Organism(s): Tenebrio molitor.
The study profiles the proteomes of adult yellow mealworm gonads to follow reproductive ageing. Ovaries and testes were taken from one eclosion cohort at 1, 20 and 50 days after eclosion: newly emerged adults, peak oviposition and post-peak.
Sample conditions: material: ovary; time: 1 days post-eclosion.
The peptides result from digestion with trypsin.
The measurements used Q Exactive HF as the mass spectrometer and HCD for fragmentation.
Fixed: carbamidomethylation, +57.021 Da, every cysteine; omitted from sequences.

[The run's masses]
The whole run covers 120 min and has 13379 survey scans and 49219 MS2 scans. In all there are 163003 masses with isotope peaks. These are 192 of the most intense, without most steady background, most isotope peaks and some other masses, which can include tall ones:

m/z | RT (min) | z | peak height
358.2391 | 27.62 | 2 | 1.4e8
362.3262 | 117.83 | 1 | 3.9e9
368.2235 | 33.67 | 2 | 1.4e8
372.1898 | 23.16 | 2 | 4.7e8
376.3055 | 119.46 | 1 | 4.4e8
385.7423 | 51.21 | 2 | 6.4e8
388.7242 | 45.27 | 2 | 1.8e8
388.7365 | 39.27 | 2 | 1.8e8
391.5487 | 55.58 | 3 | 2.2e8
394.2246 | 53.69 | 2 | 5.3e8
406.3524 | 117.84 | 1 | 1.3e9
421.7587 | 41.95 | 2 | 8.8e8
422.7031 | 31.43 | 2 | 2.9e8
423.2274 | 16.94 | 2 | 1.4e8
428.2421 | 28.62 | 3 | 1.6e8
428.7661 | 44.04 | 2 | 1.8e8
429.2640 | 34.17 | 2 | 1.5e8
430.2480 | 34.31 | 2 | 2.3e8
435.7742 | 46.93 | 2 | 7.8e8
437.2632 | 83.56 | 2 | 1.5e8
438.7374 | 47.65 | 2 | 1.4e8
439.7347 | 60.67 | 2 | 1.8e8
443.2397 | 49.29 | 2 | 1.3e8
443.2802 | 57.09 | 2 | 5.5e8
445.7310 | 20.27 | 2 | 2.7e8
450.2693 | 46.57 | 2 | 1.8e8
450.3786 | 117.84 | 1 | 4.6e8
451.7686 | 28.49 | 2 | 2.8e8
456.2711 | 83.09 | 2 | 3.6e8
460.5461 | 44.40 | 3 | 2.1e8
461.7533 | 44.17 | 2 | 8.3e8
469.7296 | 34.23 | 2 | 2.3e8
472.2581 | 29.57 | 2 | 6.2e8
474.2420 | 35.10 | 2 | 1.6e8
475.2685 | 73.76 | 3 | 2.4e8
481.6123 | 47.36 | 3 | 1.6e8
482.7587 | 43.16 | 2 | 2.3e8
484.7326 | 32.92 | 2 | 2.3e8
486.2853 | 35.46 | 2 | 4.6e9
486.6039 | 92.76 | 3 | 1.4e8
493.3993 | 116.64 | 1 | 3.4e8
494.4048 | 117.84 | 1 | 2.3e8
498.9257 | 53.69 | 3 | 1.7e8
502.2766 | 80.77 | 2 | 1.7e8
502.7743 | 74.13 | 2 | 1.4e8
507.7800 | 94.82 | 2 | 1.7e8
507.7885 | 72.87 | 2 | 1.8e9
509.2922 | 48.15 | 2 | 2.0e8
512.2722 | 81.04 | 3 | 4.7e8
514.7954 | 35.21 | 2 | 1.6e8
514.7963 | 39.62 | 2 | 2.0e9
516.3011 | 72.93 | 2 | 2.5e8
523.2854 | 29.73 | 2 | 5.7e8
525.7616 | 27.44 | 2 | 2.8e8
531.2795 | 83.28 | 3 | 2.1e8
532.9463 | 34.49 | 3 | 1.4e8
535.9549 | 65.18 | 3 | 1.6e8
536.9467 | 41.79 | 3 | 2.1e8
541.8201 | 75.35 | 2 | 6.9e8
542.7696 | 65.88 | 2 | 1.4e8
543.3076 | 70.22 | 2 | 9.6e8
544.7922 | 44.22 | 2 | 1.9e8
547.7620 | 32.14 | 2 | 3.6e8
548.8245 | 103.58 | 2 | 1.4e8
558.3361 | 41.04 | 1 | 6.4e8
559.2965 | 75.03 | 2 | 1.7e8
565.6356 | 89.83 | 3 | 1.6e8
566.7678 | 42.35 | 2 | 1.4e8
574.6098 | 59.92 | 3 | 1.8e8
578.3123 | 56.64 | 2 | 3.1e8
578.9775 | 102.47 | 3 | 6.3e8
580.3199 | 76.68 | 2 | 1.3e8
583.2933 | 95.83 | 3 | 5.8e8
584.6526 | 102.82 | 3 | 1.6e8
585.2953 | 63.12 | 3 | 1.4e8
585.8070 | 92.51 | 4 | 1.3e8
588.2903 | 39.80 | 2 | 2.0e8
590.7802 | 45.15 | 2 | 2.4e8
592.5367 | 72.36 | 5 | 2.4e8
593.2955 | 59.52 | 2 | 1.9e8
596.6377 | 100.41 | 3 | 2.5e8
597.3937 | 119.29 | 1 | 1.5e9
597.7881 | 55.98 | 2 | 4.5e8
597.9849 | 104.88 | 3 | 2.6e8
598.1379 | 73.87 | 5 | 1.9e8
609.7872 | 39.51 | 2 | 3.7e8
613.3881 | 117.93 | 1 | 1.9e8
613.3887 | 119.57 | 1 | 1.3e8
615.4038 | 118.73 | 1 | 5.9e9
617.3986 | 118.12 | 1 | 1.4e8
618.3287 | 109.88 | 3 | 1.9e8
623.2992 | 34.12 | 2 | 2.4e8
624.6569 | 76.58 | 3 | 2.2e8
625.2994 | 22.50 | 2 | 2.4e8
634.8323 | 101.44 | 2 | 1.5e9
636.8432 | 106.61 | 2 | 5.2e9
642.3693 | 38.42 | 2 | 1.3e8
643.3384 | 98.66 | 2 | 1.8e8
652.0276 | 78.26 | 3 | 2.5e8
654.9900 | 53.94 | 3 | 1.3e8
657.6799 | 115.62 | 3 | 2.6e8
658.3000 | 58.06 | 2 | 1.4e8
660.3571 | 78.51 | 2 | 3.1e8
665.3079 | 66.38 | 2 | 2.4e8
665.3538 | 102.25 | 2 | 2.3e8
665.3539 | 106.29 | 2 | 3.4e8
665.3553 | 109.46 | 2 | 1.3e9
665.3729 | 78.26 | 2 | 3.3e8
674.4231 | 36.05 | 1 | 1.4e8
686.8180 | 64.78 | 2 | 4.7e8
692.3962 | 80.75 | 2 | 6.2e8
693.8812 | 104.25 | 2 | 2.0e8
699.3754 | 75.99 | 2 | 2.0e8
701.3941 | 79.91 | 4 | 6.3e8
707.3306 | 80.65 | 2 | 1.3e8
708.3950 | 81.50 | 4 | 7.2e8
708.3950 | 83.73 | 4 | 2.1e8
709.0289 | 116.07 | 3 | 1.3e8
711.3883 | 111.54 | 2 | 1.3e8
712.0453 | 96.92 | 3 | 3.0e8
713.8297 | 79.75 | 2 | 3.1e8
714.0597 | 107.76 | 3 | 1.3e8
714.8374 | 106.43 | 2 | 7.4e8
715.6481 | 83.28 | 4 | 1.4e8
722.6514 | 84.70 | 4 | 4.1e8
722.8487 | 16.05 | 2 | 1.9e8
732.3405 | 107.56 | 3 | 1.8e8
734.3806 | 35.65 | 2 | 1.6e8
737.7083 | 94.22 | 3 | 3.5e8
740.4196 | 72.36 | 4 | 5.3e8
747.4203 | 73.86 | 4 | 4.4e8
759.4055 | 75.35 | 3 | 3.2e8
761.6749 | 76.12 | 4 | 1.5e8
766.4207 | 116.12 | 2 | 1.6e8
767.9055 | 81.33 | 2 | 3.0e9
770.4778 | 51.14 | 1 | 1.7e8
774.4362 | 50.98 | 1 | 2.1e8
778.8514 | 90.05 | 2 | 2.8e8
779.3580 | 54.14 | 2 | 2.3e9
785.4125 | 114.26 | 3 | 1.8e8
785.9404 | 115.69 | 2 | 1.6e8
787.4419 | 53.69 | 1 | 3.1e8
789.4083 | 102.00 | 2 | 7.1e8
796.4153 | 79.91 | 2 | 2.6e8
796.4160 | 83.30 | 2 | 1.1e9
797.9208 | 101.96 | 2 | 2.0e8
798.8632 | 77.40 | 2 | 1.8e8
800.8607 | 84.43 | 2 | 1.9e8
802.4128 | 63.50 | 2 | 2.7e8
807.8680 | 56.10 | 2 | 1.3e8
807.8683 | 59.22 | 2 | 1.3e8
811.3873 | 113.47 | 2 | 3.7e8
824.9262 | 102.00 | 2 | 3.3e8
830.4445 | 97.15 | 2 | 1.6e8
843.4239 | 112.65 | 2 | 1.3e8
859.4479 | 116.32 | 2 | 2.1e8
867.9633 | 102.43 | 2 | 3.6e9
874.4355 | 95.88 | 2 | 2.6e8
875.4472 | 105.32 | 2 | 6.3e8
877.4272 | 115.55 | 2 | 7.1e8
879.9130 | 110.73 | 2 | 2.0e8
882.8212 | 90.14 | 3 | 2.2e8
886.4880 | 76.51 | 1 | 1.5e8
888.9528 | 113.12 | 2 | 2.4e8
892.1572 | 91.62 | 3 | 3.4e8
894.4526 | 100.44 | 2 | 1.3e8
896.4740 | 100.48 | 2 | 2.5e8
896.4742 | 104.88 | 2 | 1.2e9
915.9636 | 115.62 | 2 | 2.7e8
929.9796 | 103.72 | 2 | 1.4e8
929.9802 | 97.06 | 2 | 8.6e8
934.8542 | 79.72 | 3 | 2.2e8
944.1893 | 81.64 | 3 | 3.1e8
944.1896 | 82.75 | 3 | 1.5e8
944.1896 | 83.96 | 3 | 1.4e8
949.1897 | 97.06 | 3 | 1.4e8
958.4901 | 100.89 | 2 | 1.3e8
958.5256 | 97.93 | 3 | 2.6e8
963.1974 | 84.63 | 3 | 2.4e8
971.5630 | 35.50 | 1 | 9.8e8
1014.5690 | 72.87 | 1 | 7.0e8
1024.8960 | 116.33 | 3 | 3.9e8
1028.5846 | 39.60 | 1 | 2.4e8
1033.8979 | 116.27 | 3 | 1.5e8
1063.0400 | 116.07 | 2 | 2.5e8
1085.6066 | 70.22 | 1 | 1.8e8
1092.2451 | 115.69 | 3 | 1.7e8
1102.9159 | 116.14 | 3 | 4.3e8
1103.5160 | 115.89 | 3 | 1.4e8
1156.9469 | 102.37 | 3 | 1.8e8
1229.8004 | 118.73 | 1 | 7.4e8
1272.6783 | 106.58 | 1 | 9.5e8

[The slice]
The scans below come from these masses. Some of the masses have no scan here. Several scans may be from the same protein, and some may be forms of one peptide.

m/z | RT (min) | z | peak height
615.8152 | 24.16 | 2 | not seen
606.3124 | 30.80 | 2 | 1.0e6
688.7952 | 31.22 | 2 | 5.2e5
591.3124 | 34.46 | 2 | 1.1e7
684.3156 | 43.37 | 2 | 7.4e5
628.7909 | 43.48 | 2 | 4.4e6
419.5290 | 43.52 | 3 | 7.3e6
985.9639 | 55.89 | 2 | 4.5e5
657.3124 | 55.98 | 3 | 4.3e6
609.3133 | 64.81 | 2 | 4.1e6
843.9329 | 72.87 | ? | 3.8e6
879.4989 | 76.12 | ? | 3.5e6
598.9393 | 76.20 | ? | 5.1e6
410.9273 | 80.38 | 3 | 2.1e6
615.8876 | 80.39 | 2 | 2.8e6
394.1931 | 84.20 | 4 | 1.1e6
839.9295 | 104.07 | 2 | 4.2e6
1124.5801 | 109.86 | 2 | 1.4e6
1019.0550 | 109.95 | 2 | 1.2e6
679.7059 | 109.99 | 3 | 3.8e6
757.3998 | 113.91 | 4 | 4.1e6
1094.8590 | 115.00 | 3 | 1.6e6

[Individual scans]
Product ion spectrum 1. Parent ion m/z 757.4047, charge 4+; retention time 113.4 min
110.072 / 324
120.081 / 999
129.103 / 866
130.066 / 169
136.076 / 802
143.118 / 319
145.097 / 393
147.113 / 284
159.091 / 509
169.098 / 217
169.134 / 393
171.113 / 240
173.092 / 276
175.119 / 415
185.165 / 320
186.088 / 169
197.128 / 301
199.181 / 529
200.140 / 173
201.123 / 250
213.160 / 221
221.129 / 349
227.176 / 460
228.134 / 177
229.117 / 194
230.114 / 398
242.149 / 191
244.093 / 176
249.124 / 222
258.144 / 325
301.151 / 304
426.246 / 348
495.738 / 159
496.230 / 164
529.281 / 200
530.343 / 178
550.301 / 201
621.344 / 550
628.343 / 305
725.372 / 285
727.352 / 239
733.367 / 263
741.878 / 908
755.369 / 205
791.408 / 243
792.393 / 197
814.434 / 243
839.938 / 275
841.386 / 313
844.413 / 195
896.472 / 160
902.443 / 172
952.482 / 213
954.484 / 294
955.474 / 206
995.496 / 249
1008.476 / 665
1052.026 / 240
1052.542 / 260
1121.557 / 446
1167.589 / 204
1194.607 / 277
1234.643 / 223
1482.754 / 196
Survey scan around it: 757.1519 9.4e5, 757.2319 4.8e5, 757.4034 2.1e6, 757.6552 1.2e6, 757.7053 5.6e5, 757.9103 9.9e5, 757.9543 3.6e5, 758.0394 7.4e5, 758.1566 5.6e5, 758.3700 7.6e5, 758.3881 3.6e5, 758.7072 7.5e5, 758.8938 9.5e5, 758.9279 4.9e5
Matched peaks:
110.072  immonium H
145.097  a2
173.092  b2
175.119  y1
230.114  b3
301.151  b4
725.372  y6
952.482  y8
995.496  y18(2+)
1052.026  y19(2+)
1194.607  y10
Proposed peptide: TAGAILLANVLASGHSNLEELNLGHNEIR (probable)
Probable second peptide in the scan: HLADLAGNTDIILPVPAFNVINGGSHAGNK (4+, m/z 757.15): y1 147.113, b5 550.301, y8 727.352, y9 841.386, b10 1008.476, b11 1121.557, y12 1167.589, b12 1234.643, y15 1482.754

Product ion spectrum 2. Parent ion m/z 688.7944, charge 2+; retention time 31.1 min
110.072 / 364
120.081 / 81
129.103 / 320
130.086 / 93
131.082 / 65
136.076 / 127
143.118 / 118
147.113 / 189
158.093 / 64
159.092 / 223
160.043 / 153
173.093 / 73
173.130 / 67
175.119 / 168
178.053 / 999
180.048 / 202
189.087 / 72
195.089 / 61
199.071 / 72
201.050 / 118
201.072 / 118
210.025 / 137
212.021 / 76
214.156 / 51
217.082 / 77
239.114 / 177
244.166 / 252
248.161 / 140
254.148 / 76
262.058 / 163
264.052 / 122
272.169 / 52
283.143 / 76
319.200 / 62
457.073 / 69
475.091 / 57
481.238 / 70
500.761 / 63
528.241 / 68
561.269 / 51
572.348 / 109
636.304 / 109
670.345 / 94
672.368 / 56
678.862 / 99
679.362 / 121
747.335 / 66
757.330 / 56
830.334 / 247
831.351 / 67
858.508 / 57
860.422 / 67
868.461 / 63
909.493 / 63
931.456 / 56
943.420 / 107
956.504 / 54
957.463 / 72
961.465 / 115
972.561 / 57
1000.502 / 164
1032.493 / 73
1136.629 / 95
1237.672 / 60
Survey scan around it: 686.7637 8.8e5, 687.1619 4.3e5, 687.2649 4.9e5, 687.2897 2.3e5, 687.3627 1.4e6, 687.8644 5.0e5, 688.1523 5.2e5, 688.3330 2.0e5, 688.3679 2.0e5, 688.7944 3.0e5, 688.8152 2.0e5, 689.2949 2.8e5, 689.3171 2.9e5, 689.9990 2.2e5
Matched peaks:
129.103  y1-H2O
130.086  y1-NH3
136.076  immonium Y
147.113  y1
173.093  b2
830.334  y7
943.420  y8
Proposed peptide: ATTCIGSTDCYK (probable)

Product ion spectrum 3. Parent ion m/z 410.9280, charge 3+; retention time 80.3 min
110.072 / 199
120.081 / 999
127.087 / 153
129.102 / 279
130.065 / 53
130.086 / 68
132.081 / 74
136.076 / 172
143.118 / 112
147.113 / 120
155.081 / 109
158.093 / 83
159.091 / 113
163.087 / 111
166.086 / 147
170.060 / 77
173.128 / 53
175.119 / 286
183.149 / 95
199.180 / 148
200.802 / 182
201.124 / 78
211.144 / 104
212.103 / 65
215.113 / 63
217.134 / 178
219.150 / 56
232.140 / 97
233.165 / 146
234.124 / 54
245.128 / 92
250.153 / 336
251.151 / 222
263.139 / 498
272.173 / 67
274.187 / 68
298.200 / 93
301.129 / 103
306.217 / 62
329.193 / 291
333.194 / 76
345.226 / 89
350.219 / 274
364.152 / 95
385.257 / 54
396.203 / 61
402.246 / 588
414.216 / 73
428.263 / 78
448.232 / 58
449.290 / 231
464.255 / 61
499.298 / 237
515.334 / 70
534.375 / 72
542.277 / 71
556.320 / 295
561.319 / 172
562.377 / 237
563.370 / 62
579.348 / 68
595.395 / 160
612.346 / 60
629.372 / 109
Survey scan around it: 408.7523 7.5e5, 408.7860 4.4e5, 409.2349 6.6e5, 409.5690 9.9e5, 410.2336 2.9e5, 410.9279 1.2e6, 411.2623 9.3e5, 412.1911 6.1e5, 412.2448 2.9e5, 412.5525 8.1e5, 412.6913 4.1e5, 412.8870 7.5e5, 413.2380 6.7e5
Matched peaks:
110.072  immonium H
158.093  y1-NH3
175.119  y1
212.103  int(GPG)
215.113  y2-NH3
232.140  y2
250.153  y5(2+)
251.151  b2
345.226  y3
350.219  b3
402.246  y4
449.290  b4
499.298  y5
534.375  a5
556.320  y6
562.377  b5
Proposed peptide: LHVVLIGPGLGR (secure)

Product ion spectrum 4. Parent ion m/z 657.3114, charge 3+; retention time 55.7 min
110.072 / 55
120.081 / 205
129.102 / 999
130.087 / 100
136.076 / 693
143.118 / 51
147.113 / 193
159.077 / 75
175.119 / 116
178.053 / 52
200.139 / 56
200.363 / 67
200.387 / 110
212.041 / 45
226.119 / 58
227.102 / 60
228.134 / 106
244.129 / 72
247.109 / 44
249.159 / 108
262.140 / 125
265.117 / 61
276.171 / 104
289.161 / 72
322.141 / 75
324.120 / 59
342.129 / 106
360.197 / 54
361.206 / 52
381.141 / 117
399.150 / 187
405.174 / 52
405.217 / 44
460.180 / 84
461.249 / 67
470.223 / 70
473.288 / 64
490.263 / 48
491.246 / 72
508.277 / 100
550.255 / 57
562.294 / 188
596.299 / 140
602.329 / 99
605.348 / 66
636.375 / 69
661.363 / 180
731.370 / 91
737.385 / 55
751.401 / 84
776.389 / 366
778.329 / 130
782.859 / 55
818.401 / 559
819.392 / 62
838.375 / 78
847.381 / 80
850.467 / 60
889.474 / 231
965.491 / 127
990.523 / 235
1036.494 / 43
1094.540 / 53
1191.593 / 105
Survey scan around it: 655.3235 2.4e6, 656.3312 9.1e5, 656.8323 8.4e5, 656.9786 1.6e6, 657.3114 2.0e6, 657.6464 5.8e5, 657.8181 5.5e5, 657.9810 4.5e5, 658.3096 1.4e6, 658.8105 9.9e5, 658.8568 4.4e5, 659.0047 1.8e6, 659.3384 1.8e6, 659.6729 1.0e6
Matched peaks:
120.081  immonium F
129.102  y1-H2O
130.087  y1-NH3
147.113  y1
244.129  y2-H2O
262.140  y2
276.171  b2
324.120  int(PED-H2O)
342.129  int(PED)
361.206  y3
405.217  b3
490.263  y4-H2O
491.246  y4-NH3
508.277  y4
596.299  y10(2+)
636.375  y5
751.401  y6
778.329  b7
782.859  y14(2+)
838.375  y15-H2O(2+)
847.381  y15(2+)
850.467  y7
965.491  y8
1094.540  y9
1191.593  y10
Proposed peptide: FKEGSDNPEDVDKFVDK isolated at M+1 (secure)

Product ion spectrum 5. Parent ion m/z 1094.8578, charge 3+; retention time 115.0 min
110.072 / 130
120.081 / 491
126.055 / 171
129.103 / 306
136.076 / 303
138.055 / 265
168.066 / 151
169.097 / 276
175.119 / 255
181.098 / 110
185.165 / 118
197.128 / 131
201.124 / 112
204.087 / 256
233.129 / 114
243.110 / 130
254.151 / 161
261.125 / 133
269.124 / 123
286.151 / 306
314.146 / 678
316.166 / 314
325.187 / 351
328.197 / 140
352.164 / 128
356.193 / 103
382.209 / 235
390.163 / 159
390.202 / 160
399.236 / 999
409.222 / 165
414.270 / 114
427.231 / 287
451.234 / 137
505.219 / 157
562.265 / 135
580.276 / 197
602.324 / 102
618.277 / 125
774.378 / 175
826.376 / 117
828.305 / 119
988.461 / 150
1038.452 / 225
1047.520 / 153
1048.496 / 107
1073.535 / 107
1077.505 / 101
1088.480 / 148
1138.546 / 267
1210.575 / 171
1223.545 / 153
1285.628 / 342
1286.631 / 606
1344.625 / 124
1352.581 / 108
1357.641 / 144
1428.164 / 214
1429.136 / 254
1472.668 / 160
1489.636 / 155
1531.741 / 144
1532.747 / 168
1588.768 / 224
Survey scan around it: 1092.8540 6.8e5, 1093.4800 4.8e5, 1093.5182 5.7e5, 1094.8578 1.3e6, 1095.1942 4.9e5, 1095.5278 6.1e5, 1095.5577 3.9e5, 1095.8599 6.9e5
Matched peaks:
110.072  immonium H
120.081  immonium F
129.103  y1-H2O
136.076  immonium Y
243.110  int(GGAG)
286.151  a5
314.146  b5
316.166  int(PAF)
390.202  y4
399.236  a6
409.222  b6-H2O
427.231  b6
505.219  y5
580.276  int(PAFYT)
828.305  y7
1038.452  y9
1138.546  y22(2+)
1223.545  y12
1352.581  y13
1428.164  y27(2+)
1489.636  y14
Proposed peptide: AGGAGIPAFYTPTAFGTLVHEGGAPICYDGEGK isolated at M+1 (probable)

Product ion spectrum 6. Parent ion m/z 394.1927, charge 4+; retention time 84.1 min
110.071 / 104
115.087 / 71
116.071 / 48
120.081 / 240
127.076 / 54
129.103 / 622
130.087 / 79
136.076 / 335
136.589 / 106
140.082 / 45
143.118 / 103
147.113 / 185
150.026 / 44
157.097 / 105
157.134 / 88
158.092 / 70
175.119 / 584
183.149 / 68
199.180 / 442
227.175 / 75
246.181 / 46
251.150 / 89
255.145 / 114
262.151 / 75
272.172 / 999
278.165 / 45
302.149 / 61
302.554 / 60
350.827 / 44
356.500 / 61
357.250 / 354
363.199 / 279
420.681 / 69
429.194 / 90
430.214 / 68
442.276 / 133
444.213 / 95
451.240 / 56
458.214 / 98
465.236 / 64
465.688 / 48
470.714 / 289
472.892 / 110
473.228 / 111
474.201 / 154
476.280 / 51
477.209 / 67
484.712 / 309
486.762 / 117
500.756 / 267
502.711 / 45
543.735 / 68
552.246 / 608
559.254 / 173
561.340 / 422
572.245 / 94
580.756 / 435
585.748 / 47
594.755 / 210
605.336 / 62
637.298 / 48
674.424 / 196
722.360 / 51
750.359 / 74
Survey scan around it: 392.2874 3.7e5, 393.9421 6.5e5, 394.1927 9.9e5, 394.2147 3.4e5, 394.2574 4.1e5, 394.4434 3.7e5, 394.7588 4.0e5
Matched peaks: no assignments
Proposed peptide: no reliable match

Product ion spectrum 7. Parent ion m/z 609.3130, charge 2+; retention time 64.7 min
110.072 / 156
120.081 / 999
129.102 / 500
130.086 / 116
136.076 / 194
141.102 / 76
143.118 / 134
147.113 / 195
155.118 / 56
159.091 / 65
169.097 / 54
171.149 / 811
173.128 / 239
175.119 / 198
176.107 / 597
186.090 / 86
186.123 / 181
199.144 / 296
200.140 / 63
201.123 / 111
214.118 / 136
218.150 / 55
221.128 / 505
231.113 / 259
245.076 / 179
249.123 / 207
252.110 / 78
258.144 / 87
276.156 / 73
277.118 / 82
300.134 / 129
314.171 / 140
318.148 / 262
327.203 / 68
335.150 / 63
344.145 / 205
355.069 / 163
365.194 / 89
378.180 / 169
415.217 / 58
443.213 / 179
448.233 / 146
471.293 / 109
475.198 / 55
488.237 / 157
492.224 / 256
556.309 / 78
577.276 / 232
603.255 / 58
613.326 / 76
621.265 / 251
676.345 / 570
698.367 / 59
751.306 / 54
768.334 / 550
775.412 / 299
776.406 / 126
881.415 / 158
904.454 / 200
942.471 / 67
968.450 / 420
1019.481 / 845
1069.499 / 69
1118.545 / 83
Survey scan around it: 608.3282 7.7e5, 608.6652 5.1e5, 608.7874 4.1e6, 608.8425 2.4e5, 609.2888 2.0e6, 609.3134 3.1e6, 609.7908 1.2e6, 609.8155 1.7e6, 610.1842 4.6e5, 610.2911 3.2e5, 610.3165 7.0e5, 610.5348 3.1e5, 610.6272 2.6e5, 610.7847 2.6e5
Matched peaks:
171.149  a2
175.119  y1
199.144  b2
314.171  b3
335.150  y2
344.145  int(VDE)
415.217  a4
443.213  b4
448.233  y3
577.276  y4
676.345  y5
775.412  y6
904.454  y7
1019.481  y8
1118.545  y9
Proposed peptide: VVDEVVELCR (secure)

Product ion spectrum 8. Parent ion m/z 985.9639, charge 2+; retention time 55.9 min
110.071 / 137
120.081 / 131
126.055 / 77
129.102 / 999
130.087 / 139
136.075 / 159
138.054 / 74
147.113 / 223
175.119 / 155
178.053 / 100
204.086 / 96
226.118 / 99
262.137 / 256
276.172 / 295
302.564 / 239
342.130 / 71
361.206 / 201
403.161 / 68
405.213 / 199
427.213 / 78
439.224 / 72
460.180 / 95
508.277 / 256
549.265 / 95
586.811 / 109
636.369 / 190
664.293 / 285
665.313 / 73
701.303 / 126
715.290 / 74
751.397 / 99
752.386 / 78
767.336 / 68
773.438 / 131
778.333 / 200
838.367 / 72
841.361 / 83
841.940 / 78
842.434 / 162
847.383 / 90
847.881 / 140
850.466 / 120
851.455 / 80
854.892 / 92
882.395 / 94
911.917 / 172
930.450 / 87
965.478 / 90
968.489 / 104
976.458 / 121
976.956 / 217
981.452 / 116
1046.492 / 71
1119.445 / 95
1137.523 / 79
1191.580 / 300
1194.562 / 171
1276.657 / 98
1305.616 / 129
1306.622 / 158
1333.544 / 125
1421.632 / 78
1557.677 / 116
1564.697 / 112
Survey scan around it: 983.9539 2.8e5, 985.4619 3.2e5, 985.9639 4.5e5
Matched peaks:
120.081  immonium F
129.102  y1-H2O
130.087  y1-NH3
147.113  y1
262.137  y2
276.172  b2
342.130  int(PED)
361.206  y3
405.213  b3
508.277  y4
549.265  b5
636.369  y5
664.293  b6
751.397  y6
778.333  b7
838.367  y15-H2O(2+)
847.383  y15(2+)
847.881  y15(2+) M+1
850.466  y7
911.917  b16(2+)
965.478  y8
976.458  precursor-NH3(2+)
976.956  precursor-NH3(2+) M+1
1119.445  b10
1191.580  y10
1305.616  y11
1306.622  y11 M+1
1333.544  b12
1564.697  y14
Proposed peptide: FKEGSDNPEDVDKFVDK isolated at M+2 (secure)

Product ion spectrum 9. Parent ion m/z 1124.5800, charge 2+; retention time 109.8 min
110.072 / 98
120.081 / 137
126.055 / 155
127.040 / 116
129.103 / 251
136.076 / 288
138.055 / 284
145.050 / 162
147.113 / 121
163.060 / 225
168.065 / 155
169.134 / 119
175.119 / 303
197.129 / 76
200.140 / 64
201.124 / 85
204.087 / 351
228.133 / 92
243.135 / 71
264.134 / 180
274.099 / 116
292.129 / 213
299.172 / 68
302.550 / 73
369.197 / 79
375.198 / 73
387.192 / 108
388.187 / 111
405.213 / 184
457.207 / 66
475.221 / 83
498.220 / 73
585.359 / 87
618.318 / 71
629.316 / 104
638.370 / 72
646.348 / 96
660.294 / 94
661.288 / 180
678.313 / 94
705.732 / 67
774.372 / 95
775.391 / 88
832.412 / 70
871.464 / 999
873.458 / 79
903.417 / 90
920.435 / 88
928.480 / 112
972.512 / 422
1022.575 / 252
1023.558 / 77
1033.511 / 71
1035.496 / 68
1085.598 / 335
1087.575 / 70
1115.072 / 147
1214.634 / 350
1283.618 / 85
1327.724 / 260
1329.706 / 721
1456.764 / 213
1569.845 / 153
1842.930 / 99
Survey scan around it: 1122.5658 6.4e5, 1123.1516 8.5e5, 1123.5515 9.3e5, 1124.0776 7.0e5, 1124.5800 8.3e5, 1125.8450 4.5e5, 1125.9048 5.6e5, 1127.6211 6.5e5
Matched peaks:
136.076  immonium Y
175.119  y1
201.124  int(LS)
243.135  int(EL)
264.134  a2
292.129  b2
375.198  y3
388.187  b3-NH3
405.213  b3
475.221  b4-NH3
646.348  y6
660.294  b6-H2O
661.288  b6-NH3
678.313  b6
774.372  b7-NH3
871.464  y8
903.417  b8-NH3
920.435  b8
972.512  y9
1033.511  b9
1085.598  y10
1115.072  precursor-H2O(2+)
1214.634  y11
1327.724  y12
1456.764  y13
1569.845  y14
1842.930  y17
Proposed peptide: QYLSGELELELTPQGTLAER isolated at M+1 (secure)

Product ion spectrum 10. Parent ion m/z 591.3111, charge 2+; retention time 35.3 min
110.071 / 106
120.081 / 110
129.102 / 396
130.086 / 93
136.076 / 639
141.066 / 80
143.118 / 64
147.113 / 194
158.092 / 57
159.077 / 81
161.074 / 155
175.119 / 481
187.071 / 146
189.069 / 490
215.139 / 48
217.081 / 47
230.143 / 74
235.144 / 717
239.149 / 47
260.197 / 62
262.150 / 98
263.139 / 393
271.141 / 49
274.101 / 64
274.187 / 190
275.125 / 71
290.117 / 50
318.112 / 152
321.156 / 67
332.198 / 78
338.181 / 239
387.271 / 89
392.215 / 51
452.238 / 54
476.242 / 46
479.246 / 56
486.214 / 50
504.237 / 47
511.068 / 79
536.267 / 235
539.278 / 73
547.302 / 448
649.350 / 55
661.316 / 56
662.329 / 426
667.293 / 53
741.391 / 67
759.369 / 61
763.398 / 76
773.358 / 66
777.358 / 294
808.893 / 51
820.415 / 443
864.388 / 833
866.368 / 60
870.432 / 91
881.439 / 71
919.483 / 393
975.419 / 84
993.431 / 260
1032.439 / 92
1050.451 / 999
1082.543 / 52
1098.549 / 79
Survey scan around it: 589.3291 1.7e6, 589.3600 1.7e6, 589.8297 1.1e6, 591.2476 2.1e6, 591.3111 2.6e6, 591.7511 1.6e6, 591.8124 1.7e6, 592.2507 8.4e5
Matched peaks:
129.102  y1-H2O
130.086  y1-NH3
136.076  immonium Y
147.113  y1
235.144  a2
263.139  b2
271.141  int(VGN)
392.215  y4
479.246  y5
536.267  y6
649.350  y7
763.398  y8
820.415  y9
919.483  y10
1082.543  y11
Proposed peptide: VYVGNLGSSASK (secure)
Probable second peptide in the scan: MGESDDCIVR (2+, m/z 591.25): y1 175.119, b2 189.069, y2 274.187, b3 318.112, y3 387.271, y4 547.302, y5 662.329, y6 777.358, y7 864.388, y8 993.431, y9 1050.451

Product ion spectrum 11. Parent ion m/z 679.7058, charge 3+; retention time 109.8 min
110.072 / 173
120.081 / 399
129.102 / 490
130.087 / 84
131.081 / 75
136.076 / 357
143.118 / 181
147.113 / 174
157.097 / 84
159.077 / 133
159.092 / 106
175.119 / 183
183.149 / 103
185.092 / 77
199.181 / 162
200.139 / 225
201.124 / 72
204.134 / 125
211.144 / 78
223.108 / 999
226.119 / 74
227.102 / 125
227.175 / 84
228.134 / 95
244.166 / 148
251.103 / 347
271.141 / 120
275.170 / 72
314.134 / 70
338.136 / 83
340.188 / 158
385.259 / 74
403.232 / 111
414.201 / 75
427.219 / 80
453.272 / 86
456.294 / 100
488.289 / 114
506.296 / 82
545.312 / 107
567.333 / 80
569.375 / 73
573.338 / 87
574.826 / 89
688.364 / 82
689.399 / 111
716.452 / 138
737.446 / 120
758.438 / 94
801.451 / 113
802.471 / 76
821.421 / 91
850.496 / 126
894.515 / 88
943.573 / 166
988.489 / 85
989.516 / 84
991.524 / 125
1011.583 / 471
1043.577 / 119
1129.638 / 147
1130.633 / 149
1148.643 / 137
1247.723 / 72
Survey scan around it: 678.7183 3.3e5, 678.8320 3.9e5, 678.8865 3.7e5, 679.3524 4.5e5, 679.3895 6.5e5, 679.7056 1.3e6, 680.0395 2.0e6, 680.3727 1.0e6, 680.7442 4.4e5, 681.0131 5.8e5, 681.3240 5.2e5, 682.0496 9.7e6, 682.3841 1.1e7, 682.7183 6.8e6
Matched peaks:
110.072  immonium H
129.102  y1-H2O
130.087  y1-NH3
136.076  immonium Y
147.113  y1
157.097  int(VG)
183.149  int(PL-CO)
185.092  int(SP)
199.181  int(LI-CO)
204.134  y2
211.144  int(PL)
223.108  a2
227.102  int(PE)
227.175  int(LI)
228.134  int(AVG)
251.103  b2
275.170  y3
314.134  int(SPE)
338.136  b3
340.188  int(PEL)
403.232  y5
427.219  int(SPEL)
453.272  int(PELI)
506.296  y11(2+)
567.333  y17(3+)
573.338  y7
574.826  y12(2+)
688.364  y8
689.399  int(PELIVH)
737.446  y15(2+)
801.451  y9
850.496  y17(2+)
1011.583  y11
1130.633  y12-H2O
1148.643  y12
1247.723  y13
Proposed peptide: SYSPELIVHPLLDAVGAAGK (secure)

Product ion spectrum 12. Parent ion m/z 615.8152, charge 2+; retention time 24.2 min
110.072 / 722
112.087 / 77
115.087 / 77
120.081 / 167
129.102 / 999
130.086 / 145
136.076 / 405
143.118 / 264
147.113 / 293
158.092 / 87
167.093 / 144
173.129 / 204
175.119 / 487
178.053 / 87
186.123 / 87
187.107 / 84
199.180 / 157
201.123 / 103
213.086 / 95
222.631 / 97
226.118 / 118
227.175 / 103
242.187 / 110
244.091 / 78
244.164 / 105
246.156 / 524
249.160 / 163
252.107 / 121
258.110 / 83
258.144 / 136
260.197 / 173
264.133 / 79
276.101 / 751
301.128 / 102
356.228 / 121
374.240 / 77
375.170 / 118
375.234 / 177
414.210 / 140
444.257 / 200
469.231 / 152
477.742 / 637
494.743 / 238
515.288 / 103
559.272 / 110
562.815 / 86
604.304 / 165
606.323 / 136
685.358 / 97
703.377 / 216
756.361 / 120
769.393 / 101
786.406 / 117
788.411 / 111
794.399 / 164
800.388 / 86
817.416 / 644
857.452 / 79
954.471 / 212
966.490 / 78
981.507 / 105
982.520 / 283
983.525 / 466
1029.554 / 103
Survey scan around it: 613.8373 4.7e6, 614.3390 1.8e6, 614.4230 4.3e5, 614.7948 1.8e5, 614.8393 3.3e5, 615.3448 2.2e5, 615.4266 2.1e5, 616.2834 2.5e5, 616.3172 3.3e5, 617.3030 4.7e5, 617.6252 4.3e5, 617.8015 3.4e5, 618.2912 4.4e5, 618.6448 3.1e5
Matched peaks:
110.072  immonium H
112.087  immonium R-NH3
136.076  immonium Y
158.092  y1-NH3
175.119  y1
249.160  a2
375.234  y3
414.210  b3
469.231  y8-NH3(2+)
477.742  y8(2+)
559.272  y9(2+)
604.304  y5
685.358  y6-H2O
703.377  y6
800.388  y7-NH3
817.416  y7
954.471  y8
Proposed peptide: IYHNVNDSIR (secure)

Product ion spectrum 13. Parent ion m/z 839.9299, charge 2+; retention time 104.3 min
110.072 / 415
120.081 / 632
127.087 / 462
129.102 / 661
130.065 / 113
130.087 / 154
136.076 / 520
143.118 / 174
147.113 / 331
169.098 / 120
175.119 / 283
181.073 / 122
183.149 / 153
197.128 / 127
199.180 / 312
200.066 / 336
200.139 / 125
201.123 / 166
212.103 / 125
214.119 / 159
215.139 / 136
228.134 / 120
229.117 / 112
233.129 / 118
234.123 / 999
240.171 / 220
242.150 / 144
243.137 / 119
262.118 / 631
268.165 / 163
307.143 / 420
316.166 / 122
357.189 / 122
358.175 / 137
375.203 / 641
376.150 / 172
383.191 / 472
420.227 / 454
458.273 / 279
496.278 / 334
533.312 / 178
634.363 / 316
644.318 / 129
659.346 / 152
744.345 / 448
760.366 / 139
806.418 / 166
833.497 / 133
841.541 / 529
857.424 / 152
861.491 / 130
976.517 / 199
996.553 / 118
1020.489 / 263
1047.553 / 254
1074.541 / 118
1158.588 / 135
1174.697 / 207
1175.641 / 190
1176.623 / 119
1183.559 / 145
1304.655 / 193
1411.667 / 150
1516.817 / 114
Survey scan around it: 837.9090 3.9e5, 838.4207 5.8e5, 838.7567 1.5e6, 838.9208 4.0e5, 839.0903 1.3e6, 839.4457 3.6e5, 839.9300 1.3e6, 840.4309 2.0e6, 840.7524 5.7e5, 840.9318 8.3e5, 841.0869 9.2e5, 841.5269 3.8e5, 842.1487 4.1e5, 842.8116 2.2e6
Matched peaks:
120.081  immonium F
129.102  y1-H2O
130.087  y1-NH3
147.113  y1
234.123  a2
262.118  b2
307.143  y2
357.189  b3-H2O
358.175  b3-NH3
375.203  b3
420.227  y3
533.312  y4
634.363  y5
644.318  y11-NH3(2+)
861.491  y7
976.517  y8
1047.553  y9
1158.588  y10-NH3
1304.655  y11
Proposed peptide: NFLEQADNITILCK (secure)

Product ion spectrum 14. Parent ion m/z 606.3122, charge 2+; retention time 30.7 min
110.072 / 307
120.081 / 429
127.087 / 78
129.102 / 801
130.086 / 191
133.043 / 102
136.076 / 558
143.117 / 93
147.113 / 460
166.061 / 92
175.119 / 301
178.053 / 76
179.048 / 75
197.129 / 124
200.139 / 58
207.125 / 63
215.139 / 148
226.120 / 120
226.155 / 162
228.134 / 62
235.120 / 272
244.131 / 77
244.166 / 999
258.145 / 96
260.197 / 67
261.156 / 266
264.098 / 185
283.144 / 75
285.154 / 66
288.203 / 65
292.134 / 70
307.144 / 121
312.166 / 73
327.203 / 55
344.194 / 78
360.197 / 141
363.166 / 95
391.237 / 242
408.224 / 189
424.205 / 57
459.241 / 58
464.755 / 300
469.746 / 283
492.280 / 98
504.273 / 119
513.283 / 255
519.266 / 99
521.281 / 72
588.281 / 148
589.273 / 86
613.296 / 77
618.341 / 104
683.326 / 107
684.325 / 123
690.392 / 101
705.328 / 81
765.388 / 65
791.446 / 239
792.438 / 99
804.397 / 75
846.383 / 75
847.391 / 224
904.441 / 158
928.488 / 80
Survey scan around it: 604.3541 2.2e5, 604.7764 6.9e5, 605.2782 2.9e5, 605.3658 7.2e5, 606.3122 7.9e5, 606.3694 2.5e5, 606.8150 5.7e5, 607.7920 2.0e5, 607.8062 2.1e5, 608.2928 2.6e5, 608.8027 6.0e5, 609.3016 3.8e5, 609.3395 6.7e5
Matched peaks:
110.072  immonium H
120.081  immonium F
129.102  y1-H2O
130.086  y1-NH3
147.113  y1
244.131  y2-NH3
261.156  y2
285.154  int(GNL)
327.203  int(NLV)
408.224  y3
464.755  y8(2+)
513.283  y9(2+)
519.266  int(PHGNL)
705.328  b7
791.446  y7
804.397  b8
928.488  y8
Proposed peptide: ADPHGNLVFNK (secure)

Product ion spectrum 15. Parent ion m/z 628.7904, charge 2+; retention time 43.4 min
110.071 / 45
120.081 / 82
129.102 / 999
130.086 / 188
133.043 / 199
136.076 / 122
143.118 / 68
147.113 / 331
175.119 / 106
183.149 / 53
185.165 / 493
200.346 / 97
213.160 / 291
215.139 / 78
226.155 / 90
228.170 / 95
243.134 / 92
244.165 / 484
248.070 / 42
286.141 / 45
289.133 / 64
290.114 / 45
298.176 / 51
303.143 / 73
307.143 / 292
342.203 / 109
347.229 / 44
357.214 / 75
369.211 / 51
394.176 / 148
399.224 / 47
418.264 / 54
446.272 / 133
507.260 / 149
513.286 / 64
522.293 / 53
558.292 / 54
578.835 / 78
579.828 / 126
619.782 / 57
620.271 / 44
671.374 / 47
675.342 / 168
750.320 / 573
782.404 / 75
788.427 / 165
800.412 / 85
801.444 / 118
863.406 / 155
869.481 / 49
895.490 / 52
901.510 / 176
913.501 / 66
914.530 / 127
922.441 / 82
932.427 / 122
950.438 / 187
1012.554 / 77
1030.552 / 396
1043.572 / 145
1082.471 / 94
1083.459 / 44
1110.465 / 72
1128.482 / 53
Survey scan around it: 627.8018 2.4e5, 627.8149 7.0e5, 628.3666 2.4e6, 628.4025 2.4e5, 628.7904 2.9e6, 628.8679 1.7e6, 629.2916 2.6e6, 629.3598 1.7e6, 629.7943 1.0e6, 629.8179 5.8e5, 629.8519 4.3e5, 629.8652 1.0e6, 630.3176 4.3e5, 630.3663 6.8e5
Matched peaks:
129.102  y1-H2O
130.086  y1-NH3
133.043  immonium C(cam)
136.076  immonium Y
147.113  y1
289.133  y2-H2O
290.114  y2-NH3
303.143  b2-NH3
307.143  y2
394.176  y3
507.260  y4
619.782  precursor-H2O(2+)
620.271  precursor-NH3(2+)
750.320  b5
863.406  b6
922.441  a7
932.427  b7-H2O
950.438  b7
1082.471  a8
1110.465  b8
Proposed peptide: YREWDLSCK (secure)
Probable second peptide in the scan: VLELNDKTVPK (2+, m/z 628.37): b2 213.160, y2 244.165, b3 342.203, y7 801.444, b8 913.501, y8 914.530, y9 1043.572

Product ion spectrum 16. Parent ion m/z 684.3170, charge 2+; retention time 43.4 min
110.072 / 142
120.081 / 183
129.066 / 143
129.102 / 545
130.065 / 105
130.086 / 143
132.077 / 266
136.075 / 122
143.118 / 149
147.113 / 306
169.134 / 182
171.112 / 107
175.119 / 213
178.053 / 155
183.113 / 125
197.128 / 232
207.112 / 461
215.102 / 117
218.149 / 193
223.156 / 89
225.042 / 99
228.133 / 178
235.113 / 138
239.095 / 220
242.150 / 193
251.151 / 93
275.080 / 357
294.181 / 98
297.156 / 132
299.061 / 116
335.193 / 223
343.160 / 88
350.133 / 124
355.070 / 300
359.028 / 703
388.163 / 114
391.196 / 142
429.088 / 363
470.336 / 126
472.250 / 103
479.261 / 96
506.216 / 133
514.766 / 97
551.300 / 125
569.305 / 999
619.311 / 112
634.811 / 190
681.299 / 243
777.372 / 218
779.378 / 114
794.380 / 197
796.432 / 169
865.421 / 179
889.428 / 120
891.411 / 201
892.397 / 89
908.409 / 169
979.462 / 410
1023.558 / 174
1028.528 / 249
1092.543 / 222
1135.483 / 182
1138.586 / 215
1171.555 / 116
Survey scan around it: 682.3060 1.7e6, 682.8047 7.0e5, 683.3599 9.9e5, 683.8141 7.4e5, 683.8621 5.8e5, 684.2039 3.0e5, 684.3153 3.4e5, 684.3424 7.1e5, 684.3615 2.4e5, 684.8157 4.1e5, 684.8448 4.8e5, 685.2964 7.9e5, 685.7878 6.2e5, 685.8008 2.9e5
Matched peaks:
175.119  y1
275.080  b2
388.163  b3
681.299  y6
794.380  y7
865.421  y8
979.462  y9
1092.543  y10
Proposed peptide: NCINALTCTGSR isolated at M+1 (probable)

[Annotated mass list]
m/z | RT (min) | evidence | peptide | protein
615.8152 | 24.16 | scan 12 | IYHNVNDSIR | 3-oxoacid CoA-transferase (A0A8J6HS74)
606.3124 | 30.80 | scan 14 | ADPHGNLVFNK | 3-oxoacid CoA-transferase (A0A8J6HS74)
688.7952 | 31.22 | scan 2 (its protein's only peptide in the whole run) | ATTCIGSTDCYK | Thermal hysteresis protein isoform AFP-72 (Q5BMM9) (rests on one peptide)
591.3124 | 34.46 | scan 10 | VYVGNLGSSASK | RRM domain-containing protein (A0A8J6L893)
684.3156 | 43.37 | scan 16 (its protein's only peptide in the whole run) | NCINALTCTGSR isolated at M+1 | Thermal hysteresis protein isoform AFP-72 (Q5BMM9) (rests on one peptide)
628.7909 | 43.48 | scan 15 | YREWDLSCK | RRM domain-containing protein (A0A8J6L893)
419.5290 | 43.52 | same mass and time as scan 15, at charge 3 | YREWDLSCK | RRM domain-containing protein (A0A8J6L893)
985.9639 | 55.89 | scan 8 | FKEGSDNPEDVDKFVDK isolated at M+2 | Uncharacterized protein (A0A8J6HJX3)
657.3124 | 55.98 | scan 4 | FKEGSDNPEDVDKFVDK isolated at M+1 | Uncharacterized protein (A0A8J6HJX3)
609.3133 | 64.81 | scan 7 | VVDEVVELCR | ATP-dependent (S)-NAD(P)H-hydrate dehydratase (A0A8J6HJZ9)
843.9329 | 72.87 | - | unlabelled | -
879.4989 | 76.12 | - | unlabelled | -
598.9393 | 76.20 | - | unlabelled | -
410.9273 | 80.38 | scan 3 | LHVVLIGPGLGR | ATP-dependent (S)-NAD(P)H-hydrate dehydratase (A0A8J6HJZ9)
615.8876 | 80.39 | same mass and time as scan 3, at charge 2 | LHVVLIGPGLGR | ATP-dependent (S)-NAD(P)H-hydrate dehydratase (A0A8J6HJZ9)
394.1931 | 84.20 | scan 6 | unlabelled | -
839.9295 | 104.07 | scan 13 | NFLEQADNITILCK | ATP-dependent (S)-NAD(P)H-hydrate dehydratase (A0A8J6HJZ9)
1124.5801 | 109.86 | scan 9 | QYLSGELELELTPQGTLAER isolated at M+1 | 3-oxoacid CoA-transferase (A0A8J6HS74)
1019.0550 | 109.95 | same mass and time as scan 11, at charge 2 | SYSPELIVHPLLDAVGAAGK | ATP-dependent (S)-NAD(P)H-hydrate dehydratase (A0A8J6HJZ9)
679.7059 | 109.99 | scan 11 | SYSPELIVHPLLDAVGAAGK | ATP-dependent (S)-NAD(P)H-hydrate dehydratase (A0A8J6HJZ9)
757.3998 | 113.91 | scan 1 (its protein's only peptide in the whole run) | TAGAILLANVLASGHSNLEELNLGHNEIR | Ran GTPase-activating protein 1 (A0A8J6HK57) (rests on one peptide)
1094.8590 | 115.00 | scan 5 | AGGAGIPAFYTPTAFGTLVHEGGAPICYDGEGK isolated at M+1 | 3-oxoacid CoA-transferase (A0A8J6HS74)

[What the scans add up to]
- Scans 2 and 16: 2 peptides of Thermal hysteresis protein isoform AFP-72 (Q5BMM9). These scans cover residues 32-43 and 48-59 of its 72 residues.
- Scans 3, 7, 11 and 13: 4 peptides of ATP-dependent (S)-NAD(P)H-hydrate dehydratase (GEV33_007793, A0A8J6HJZ9). These scans cover residues 661-680, 688-699, 706-715 and 772-785 of its 1416 residues.
- Scans 5, 9, 12 and 14: 4 peptides of 3-oxoacid CoA-transferase (GEV33_003405, A0A8J6HS74). These scans cover residues 155-164, 238-257, 260-292 and 328-338 of its 600 residues.
- Scans 10 and 15: 2 peptides of RRM domain-containing protein (GEV33_009451, A0A8J6L893). These scans cover residues 154-174 of its 279 residues.